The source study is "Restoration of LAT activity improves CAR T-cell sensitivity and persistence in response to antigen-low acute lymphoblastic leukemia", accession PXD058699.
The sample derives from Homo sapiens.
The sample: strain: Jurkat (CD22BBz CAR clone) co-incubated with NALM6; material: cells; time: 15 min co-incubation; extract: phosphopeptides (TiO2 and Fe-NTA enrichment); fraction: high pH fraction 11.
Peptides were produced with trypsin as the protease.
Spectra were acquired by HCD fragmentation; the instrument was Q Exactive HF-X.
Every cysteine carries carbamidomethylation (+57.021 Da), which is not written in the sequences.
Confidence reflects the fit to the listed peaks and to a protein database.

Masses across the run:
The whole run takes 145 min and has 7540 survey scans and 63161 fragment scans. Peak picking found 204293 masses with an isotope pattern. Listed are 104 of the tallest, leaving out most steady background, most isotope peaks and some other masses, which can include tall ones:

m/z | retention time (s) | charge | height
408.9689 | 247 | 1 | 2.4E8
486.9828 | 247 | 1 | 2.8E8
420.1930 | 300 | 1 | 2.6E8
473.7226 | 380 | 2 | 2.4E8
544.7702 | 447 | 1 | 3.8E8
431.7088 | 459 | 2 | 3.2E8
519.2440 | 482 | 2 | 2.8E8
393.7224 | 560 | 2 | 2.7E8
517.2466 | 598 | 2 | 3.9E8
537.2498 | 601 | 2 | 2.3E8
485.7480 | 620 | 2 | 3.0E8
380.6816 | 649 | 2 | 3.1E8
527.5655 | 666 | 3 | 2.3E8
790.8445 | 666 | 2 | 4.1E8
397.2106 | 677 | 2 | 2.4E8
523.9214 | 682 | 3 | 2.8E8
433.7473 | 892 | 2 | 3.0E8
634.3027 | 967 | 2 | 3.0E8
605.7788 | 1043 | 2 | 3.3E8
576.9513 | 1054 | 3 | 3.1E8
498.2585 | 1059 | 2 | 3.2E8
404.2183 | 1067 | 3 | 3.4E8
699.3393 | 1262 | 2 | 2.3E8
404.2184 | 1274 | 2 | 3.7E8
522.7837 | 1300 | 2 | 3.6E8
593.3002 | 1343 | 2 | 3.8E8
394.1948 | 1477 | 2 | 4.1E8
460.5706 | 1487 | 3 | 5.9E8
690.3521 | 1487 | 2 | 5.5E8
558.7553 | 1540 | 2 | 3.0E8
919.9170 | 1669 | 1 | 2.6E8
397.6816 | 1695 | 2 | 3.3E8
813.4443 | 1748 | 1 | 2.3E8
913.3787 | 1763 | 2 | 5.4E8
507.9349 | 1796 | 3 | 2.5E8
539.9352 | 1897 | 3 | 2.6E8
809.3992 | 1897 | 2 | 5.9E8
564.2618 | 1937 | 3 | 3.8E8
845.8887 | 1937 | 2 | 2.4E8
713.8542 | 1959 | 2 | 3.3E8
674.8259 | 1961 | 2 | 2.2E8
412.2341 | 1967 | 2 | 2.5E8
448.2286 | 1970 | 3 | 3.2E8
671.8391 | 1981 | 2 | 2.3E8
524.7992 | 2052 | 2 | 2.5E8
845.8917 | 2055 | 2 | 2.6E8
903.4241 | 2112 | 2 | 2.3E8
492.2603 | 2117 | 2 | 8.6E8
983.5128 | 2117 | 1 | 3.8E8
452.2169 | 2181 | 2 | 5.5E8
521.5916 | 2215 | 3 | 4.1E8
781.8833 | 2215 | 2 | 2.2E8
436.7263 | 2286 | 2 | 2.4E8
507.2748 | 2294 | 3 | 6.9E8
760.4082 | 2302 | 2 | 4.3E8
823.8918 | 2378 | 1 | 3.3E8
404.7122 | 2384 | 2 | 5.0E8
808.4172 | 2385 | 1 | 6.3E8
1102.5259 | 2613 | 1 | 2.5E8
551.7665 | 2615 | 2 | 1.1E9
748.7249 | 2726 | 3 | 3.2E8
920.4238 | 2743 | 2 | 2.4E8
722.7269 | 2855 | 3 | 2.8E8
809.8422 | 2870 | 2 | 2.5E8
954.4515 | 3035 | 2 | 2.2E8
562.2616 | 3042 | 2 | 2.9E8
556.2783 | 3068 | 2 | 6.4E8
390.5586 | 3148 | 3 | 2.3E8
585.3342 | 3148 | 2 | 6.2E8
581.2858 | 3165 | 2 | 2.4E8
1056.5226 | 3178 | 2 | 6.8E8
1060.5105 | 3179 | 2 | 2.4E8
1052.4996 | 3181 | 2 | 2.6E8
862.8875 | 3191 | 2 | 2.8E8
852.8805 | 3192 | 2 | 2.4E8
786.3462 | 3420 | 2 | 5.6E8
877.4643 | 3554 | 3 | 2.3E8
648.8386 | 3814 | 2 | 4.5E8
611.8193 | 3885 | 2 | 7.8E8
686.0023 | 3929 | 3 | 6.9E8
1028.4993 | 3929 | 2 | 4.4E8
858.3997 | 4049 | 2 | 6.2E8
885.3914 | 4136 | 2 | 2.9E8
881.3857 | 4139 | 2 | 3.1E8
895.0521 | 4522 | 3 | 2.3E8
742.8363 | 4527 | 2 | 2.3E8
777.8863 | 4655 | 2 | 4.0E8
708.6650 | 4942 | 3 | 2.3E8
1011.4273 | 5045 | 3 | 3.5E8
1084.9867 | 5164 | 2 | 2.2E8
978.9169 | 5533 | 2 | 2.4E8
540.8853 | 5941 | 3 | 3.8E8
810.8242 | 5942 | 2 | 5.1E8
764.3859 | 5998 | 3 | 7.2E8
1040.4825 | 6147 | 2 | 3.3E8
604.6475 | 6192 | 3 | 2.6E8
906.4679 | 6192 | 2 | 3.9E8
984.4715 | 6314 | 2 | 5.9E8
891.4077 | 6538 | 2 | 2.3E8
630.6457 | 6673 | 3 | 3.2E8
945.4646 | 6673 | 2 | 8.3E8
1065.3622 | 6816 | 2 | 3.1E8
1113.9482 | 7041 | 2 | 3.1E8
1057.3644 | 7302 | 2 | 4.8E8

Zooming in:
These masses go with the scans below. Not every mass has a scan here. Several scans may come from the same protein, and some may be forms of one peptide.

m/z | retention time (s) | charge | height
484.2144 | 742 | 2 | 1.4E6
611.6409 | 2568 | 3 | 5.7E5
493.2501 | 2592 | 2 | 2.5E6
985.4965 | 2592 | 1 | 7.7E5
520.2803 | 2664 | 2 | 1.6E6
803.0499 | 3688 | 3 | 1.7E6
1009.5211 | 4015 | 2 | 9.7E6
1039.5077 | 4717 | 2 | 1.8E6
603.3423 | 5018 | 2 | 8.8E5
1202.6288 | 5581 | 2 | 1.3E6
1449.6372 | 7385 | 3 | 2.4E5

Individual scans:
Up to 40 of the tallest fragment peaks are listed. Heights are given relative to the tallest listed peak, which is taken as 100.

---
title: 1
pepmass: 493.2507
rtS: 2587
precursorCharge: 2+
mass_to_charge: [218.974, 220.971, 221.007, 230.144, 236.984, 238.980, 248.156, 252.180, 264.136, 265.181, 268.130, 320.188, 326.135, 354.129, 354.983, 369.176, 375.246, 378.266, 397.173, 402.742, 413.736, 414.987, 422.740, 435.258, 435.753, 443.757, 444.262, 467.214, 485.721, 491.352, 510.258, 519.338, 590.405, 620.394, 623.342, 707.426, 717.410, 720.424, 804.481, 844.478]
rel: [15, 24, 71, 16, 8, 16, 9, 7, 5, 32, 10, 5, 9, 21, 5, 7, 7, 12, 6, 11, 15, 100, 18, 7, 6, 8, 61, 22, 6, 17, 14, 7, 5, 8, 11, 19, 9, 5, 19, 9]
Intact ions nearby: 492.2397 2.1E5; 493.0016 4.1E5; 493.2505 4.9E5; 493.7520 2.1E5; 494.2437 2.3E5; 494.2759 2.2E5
Explained peaks:
y2 +NK[Label:2H(4)] 265.18
y3 +I 378.27
y4 +L 491.35
y5 +E 620.39
y6 +S 707.43
y7 +P 804.48
y7^2 402.74
y2-NH3 248.16
b3-H3PO4 268.13
b4-H3PO4 397.17
b5-H3PO4 510.26
b6-H3PO4 623.34
precursor-H3PO4^2 444.26
Proposed peptide: T[Phospho]PSELINK[Label:2H(4)], 99%

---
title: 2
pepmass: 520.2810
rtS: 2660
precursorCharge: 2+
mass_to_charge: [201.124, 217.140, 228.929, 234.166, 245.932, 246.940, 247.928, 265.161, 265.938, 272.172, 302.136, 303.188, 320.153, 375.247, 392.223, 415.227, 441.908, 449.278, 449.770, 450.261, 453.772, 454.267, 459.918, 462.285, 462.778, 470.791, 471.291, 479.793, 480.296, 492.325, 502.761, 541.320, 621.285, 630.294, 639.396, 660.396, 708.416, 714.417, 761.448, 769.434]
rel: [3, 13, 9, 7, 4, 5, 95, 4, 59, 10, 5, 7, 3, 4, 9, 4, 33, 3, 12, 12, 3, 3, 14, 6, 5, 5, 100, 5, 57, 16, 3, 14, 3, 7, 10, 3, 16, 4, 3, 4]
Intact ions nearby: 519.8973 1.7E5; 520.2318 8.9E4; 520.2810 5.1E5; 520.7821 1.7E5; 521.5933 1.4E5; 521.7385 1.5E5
Explained peaks:
y4 492.33
y5 +F 639.40
b2 +AR[Label:13C(6)] 234.17
y2-NH3 265.16
y6-H3PO4 708.42
b2-NH3 217.14
b3-H3PO4 303.19
b4-H3PO4 450.26
b6-H3PO4 660.40
b7-H3PO4 761.45
precursor-H3PO4^2 471.29
Proposed peptide: AR[Label:13C(6)]S[Phospho]FPLTR[Label:13C(6)], 99%

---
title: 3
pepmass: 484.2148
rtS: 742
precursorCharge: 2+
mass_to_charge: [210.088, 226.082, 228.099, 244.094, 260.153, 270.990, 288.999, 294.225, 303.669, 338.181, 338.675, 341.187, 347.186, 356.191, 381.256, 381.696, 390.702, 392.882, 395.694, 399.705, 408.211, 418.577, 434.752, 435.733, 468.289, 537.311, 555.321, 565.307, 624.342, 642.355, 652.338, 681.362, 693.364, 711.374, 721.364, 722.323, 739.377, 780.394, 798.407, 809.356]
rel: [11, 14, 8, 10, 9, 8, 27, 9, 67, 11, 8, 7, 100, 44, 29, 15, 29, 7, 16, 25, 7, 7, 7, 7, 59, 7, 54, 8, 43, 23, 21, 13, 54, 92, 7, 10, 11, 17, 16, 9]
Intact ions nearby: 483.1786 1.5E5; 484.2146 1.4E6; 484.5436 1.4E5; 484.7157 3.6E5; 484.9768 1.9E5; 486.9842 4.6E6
Explained peaks:
y2 +IR[Label:13C(6)] 294.23
y3 +S 381.26
y4 +S 468.29
y5 +S 555.32
y6 +S[Phospho] 722.32
y7 +S 809.36
y5-H2O 537.31
y6-H3PO4 624.34
y7-H3PO4 711.37
y7-H3PO4^2 356.19
y8-H3PO4 798.41
y8-H3PO4^2 399.71
b3-H2O 228.10
Proposed peptide: ASSS[Phospho]SSSIR[Label:13C(6)], 65%; ASS[Phospho]SSSSIR[Label:13C(6)], 30%

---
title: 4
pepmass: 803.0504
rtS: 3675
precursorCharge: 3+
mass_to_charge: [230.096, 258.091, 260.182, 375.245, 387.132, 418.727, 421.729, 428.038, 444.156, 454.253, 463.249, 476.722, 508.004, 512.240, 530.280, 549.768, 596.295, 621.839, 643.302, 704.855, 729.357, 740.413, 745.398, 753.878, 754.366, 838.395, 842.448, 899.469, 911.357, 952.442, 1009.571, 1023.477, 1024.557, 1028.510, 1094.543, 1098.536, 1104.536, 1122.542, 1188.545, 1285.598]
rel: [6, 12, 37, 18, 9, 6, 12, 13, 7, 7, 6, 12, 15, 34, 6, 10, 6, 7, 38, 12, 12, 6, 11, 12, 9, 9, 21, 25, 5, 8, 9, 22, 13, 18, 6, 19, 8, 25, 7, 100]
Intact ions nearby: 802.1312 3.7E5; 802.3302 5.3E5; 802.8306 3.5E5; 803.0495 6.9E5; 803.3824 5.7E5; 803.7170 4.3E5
Explained peaks:
y3 +PPR[Label:13C(6)] 375.25
y7 745.40
y8 +P 842.45
y8^2 421.73
y9 +G 899.47
y10 +E 1028.51
y11 +C 1188.55
y12 +P 1285.60
y12^2 643.30
b2 +R[Label:13C(6)]P 260.18
b8 838.40
b9 +N 952.44
b9^2 476.72
b10 +A 1023.48
b10^2 512.24
b11 +V 1122.54
b6-H3PO4 530.28
b8-H3PO4 740.41
b10-H3PO4^2 463.25
b11-H3PO4 1024.56
b11-H2O 1104.54
a11 1094.54
internal-PC-CO 230.10
internal-PC 258.09
internal-PCE 387.13
internal-PCEG 444.16
Proposed peptide: R[Label:13C(6)]PGGSS[Phospho]PLNAVPCEGPPGSEPPR[Label:13C(6)], 80%; R[Label:13C(6)]PGGS[Phospho]SPLNAVPCEGPPGSEPPR[Label:13C(6)], 20%

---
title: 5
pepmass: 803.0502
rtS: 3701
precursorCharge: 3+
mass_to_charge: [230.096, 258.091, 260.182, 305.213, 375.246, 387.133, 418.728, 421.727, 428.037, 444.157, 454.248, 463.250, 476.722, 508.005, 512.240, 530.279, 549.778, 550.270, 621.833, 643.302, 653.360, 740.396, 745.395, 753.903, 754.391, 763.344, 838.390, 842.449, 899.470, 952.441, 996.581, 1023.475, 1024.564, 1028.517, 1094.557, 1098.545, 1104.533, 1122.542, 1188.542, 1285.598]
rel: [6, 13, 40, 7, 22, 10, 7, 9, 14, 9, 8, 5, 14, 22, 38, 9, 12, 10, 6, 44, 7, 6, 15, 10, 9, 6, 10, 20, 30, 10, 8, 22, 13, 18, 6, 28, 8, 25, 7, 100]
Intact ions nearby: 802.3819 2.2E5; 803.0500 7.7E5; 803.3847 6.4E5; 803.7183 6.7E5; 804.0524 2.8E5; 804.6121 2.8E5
Explained peaks:
y3 +PPR[Label:13C(6)] 375.25
y7 745.40
y8 +P 842.45
y8^2 421.73
y9 +G 899.47
y10 +E 1028.52
y11 +C 1188.54
y12 +P 1285.60
y12^2 643.30
b2 +R[Label:13C(6)]P 260.18
b8 838.39
b9 +N 952.44
b9^2 476.72
b10 +A 1023.48
b10^2 512.24
b11 +V 1122.54
b6-H3PO4 530.28
b10-H3PO4^2 463.25
b11-H3PO4 1024.56
b11-H2O 1104.53
internal-PC-CO 230.10
internal-PC 258.09
internal-PCE 387.13
internal-PCEG 444.16
Proposed peptide: R[Label:13C(6)]PGGSS[Phospho]PLNAVPCEGPPGSEPPR[Label:13C(6)], 75%; R[Label:13C(6)]PGGS[Phospho]SPLNAVPCEGPPGSEPPR[Label:13C(6)], 20%

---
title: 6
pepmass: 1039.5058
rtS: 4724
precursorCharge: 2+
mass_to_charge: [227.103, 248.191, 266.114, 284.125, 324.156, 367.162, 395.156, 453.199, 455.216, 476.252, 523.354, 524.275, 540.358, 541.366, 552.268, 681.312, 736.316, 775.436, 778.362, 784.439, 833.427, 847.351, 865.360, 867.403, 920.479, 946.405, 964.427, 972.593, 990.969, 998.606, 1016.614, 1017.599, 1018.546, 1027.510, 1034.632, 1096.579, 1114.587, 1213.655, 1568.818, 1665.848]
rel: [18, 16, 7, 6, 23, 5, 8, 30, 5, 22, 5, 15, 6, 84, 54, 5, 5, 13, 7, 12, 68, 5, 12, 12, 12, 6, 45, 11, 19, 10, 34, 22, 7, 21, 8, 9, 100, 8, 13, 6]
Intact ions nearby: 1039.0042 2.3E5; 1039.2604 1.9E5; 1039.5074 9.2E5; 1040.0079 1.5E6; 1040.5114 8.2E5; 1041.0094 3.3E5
Explained peaks:
y2 +PK[Label:2H(4)] 248.19
y5 +PPV 541.37
y8 +PTT[Phospho] 920.48
y10 +PP 1114.59
y11 +V 1213.66
y15 1665.85
y15^2 833.43
b3 +EGP 284.13
b7 736.32
b8 +E 865.36
b9 +V 964.43
y10-H3PO4 1016.61
y10-H2O 1096.58
y15-H3PO4^2 784.44
b3-H2O 266.11
b4-H2O 395.16
b8-H2O 847.35
internal-PE 227.10
internal-PEP 324.16
internal-EPPE 453.20
internal-PEEV 455.22
internal-PPEEV 552.27
Proposed peptide: EGPEPPEEVPPPTT[Phospho]PPVPK[Label:2H(4)], 85%; EGPEPPEEVPPPT[Phospho]TPPVPK[Label:2H(4)], 15%

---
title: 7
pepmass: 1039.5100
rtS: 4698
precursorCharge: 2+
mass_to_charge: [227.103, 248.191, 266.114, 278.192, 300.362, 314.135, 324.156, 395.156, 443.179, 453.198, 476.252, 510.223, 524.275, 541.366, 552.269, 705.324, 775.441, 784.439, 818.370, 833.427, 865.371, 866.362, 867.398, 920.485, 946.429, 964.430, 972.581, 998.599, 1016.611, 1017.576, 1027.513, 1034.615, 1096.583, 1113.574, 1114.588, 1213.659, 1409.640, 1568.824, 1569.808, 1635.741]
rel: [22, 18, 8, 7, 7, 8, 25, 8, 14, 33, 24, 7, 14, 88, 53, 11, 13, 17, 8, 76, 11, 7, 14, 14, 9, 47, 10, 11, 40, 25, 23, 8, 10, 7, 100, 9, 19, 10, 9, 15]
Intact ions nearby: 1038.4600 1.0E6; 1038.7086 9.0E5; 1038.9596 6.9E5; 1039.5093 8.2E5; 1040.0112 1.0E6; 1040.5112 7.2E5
Same precursor as scan 6 and at about the same time. Shared peaks include that scan's b8, b9, y2, y5, y8, y10, y11 and y15^2.
Explained peaks:
y2 +PK[Label:2H(4)] 248.19
y5 +PPV 541.37
y8 +PTT[Phospho] 920.49
y10 +PP 1114.59
y11 +V 1213.66
y15^2 833.43
b5 510.22
b8 +PEE 865.37
b9 +V 964.43
y10-H3PO4 1016.61
y10-H2O 1096.58
y15-H3PO4^2 784.44
b3-H2O 266.11
b4-H2O 395.16
b9-H2O 946.43
internal-PE 227.10
internal-PEP 324.16
internal-EPPE 453.20
internal-PPEEV 552.27
Proposed peptide: EGPEPPEEVPPPTT[Phospho]PPVPK[Label:2H(4)], 75%; EGPEPPEEVPPPT[Phospho]TPPVPK[Label:2H(4)], 10%

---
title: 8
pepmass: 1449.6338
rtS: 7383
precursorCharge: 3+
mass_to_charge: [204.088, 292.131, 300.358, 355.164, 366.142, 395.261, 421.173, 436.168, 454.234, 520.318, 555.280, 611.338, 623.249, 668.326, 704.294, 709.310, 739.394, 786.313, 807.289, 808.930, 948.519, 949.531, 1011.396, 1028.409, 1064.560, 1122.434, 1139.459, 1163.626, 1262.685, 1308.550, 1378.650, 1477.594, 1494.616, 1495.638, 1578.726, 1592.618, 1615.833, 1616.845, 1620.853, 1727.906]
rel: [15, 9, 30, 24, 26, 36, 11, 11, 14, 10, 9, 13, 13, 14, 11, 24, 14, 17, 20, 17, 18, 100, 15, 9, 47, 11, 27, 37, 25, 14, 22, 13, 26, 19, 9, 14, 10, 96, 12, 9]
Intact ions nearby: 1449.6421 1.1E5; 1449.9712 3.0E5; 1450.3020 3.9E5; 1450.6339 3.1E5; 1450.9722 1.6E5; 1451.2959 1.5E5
Explained peaks:
y3 +PFK[Label:2H(4)] 395.26
y5 +TD 611.34
y6 +Q 739.39
y8 +PI 949.53
y9 +D 1064.56
y10 +V 1163.63
y11 +V 1262.69
y14 +PEQ 1616.85
y14^2 808.93
b3 +MAY 366.14
b5 +QE 623.25
b6 +Y 786.31
y15-NH3 1727.91
b11-H3PO4 1308.55
b12-H3PO4 1494.62
internal-YQ 292.13
internal-QPE 355.16
internal-YQE 421.17
internal-CFQ 436.17
internal-PIQTD 555.28
internal-PEQVVD 668.33
internal-PEDTNF 704.29
internal-PNS[Phospho]QNW 807.29
Proposed peptide: MAYQEYPNS[Phospho]QNWPEDTNFCFQPEQVVDPIQTDPFK[Label:2H(4)], 85%

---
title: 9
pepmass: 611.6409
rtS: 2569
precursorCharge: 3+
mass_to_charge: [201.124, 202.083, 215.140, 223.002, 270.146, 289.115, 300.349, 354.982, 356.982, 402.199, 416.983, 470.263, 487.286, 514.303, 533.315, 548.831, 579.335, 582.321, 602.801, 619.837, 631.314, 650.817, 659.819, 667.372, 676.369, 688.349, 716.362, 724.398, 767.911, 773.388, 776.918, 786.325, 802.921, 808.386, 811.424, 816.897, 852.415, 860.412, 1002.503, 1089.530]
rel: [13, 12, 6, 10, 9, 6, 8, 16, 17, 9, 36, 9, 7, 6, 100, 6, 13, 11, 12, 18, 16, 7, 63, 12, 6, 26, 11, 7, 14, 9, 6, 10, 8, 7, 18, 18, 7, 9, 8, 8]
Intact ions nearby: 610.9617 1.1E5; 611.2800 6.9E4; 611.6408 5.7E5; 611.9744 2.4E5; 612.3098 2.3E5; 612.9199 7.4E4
Explained peaks:
y5 533.32
y11^2 602.80
y12^2 +G 631.31
y13^2 +G 659.82
y14^2 +L 716.36
y15^2 +N 773.39
y16^2 +S 816.90
y17^2 +S 860.41
b2 +LS 201.12
b4 +SN 402.20
y10-H2O 1089.53
y12-H3PO4^2 582.32
y13-H2O^2 650.82
y14-H3PO4^2 667.37
y15-H3PO4^2 724.40
y16-H3PO4^2 767.91
y16-NH3^2 808.39
y17-H3PO4^2 811.42
b3-H2O 270.15
b10-H2O 852.42
internal-SN 202.08
internal-SSN 289.12
Proposed peptide: LSSNLGGPGSSR[Label:13C(6)]T[Phospho]PPTGR[Label:13C(6)], 45%; LSSNLGGPGSS[Phospho]R[Label:13C(6)]TPPTGR[Label:13C(6)], 25%; LSSNLGGPGS[Phospho]SR[Label:13C(6)]TPPTGR[Label:13C(6)], 20%

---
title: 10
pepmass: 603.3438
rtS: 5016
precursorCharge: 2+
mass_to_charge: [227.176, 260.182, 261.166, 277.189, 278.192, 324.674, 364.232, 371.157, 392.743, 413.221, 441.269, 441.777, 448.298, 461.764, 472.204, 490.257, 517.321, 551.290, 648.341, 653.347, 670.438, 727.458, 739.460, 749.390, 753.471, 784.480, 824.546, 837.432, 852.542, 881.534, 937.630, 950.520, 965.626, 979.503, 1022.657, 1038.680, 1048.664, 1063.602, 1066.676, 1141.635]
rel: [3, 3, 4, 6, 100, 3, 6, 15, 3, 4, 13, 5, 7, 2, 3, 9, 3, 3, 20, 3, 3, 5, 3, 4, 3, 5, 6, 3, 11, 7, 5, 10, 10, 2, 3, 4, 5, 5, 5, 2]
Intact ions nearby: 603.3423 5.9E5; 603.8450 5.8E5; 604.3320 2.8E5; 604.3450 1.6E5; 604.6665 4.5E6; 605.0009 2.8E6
Explained peaks:
y4 448.30
y7^2 +PLS[Phospho] 413.22
y9 +PG 979.50
y9^2 490.26
b2 +LI 227.18
y5-H3PO4 517.32
y7-H3PO4 727.46
y7-H3PO4^2 364.23
y8-H3PO4 784.48
y8-H3PO4^2 392.74
y9-H3PO4 881.53
y9-H3PO4^2 441.27
b8-H2O 837.43
Proposed peptide: LIPGPLS[Phospho]PVAR[Label:13C(6)], 99%

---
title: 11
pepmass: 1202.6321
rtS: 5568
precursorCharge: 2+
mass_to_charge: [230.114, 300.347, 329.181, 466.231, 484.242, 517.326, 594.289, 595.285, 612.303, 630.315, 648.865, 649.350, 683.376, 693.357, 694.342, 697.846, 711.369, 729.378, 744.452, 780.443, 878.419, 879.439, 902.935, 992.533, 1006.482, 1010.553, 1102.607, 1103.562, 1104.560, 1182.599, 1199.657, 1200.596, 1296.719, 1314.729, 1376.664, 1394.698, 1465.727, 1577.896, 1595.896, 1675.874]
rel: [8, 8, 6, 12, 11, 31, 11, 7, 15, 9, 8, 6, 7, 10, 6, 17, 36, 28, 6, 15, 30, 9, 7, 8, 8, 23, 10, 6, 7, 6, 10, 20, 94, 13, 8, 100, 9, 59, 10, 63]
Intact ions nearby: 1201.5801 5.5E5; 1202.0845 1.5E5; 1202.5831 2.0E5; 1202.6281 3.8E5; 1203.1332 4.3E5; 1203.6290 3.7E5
Explained peaks:
y5 517.33
y8 +PPS[Phospho] 878.42
y10 +GA 1006.48
y12 +PP 1200.60
y14 +PP 1394.70
y14^2 697.85
y15 +A 1465.73
y17 +PL 1675.87
b6 630.32
b7 +V 729.38
b10 +PLA 1010.55
y8-H3PO4 780.44
y12-H3PO4 1102.61
y12-H2O 1182.60
y13-H3PO4 1199.66
y14-H3PO4 1296.72
y14-H2O 1376.66
y14-H3PO4^2 648.87
y17-H3PO4 1577.90
b5-H2O 484.24
b6-H2O 612.30
b7-H2O 711.37
b10-H2O 992.53
internal-TQ 230.11
internal-TQV 329.18
Proposed peptide: EGTLTQVPLAPPPPGAPPS[Phospho]PAPAR[Label:13C(6)], 90%

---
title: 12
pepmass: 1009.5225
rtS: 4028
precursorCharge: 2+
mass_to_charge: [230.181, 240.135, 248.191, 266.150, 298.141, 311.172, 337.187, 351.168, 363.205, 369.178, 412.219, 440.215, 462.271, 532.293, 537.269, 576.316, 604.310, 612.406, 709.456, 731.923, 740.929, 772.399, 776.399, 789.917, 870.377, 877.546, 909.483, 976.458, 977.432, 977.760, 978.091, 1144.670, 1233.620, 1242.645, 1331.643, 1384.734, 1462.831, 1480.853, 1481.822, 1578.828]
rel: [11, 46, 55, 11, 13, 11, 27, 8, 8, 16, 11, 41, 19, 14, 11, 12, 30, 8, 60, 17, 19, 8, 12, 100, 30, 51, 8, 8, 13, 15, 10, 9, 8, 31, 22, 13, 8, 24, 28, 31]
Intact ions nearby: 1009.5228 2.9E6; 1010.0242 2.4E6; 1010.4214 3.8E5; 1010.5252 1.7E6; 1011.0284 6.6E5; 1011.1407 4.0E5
Explained peaks:
y2 +PK[Label:2H(4)] 248.19
y6 612.41
y7 +P 709.46
y9 +PA 877.55
y12 +PST[Phospho] 1242.65
y16 1578.83
y16^2 789.92
y19^2 +PAA 909.48
b3 +AEP 298.14
b4 +A 369.18
b5 +A 440.22
b6 +P 537.27
b9 +PAA 776.40
y2-H2O 230.18
y12-H3PO4 1144.67
y16-H3PO4 1480.85
y16-H3PO4^2 740.93
b4-H2O 351.17
a5 412.22
internal-PAA 240.14
internal-APP 266.15
internal-PAAP 337.19
internal-PAPP 363.21
internal-PPPAV 462.27
Proposed peptide: AEPAAPPAAPST[Phospho]PAPPPAVPK[Label:2H(4)], 65%; AEPAAPPAAPS[Phospho]TPAPPPAVPK[Label:2H(4)], 35%

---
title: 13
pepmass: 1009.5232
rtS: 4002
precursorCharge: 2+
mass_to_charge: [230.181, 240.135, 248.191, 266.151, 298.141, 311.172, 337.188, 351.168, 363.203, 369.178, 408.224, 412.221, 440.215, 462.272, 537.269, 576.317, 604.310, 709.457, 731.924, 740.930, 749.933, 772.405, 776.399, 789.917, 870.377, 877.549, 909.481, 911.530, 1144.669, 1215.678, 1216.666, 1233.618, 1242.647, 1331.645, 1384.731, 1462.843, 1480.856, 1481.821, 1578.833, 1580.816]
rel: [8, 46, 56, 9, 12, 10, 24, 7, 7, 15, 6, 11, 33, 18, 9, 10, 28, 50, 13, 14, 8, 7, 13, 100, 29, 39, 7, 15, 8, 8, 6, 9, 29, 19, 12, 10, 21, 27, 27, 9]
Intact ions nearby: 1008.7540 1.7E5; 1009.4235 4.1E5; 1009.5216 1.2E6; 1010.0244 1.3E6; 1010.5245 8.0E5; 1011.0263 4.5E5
Explained peaks:
y2 +PK[Label:2H(4)] 248.19
y7 709.46
y9 +PA 877.55
y12 +PST[Phospho] 1242.65
y14 +AA 1384.73
y16 +PP 1578.83
y16^2 789.92
y19^2 +PAA 909.48
b3 +AEP 298.14
b4 +A 369.18
b5 +A 440.22
b6 +P 537.27
b9 +PAA 776.40
y2-H2O 230.18
y12-H3PO4 1144.67
y16-H3PO4 1480.86
y16-H3PO4^2 740.93
b4-H2O 351.17
a5 412.22
internal-PAA 240.14
internal-APP 266.15
internal-PAAP 337.19
internal-PAPP 363.20
internal-PPPAV 462.27
Proposed peptide: AEPAAPPAAPST[Phospho]PAPPPAVPK[Label:2H(4)], 65%; AEPAAPPAAPS[Phospho]TPAPPPAVPK[Label:2H(4)], 35%

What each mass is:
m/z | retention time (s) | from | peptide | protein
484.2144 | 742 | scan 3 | ASSS[Phospho]SSSIR[Label:13C(6)] (site uncertain) | IL16
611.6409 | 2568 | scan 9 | LSSNLGGPGSSR[Label:13C(6)]T[Phospho]PPTGR[Label:13C(6)] (site uncertain) | PRRC2A
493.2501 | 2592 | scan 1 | T[Phospho]PSELINK[Label:2H(4)] | a variant or close relative of MAP4
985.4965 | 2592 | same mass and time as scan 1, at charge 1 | T[Phospho]PSELINK[Label:2H(4)] | a variant or close relative of MAP4
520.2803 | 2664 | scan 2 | AR[Label:13C(6)]S[Phospho]FPLTR[Label:13C(6)] | IL16
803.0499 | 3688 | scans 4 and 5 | R[Label:13C(6)]PGGSS[Phospho]PLNAVPCEGPPGSEPPR[Label:13C(6)] (site uncertain) | PRRC2A
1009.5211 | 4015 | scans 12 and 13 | AEPAAPPAAPST[Phospho]PAPPPAVPK[Label:2H(4)] (site uncertain) | PRRC2A
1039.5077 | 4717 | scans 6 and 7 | EGPEPPEEVPPPTT[Phospho]PPVPK[Label:2H(4)] (site uncertain) | PRRC2A
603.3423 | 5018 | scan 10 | LIPGPLS[Phospho]PVAR[Label:13C(6)] | PRRC2A
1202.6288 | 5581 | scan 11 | EGTLTQVPLAPPPPGAPPS[Phospho]PAPAR[Label:13C(6)] | PRRC2A
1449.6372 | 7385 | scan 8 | MAYQEYPNS[Phospho]QNWPEDTNFCFQPEQVVDPIQTDPFK[Label:2H(4)] | MAP4

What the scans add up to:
- Scans 1 and 8: 2 peptides of Microtubule-associated protein 4 (MAP4, P27816) or of its close relatives.
- Scans 2 and 3: 2 peptides of Pro-interleukin-16 (IL16, Q14005). These scans cover residues 832-840 and 964-971 of its 1332 residues.
- Scans 4, 5, 6, 7, 9, 10, 11, 12 and 13: 6 peptides of Protein PRRC2A (PRRC2A, P48634). These scans cover residues 506-526, 597-615, 1129-1152, 1213-1223, 1686-1708 and 2064-2081 of its 2157 residues.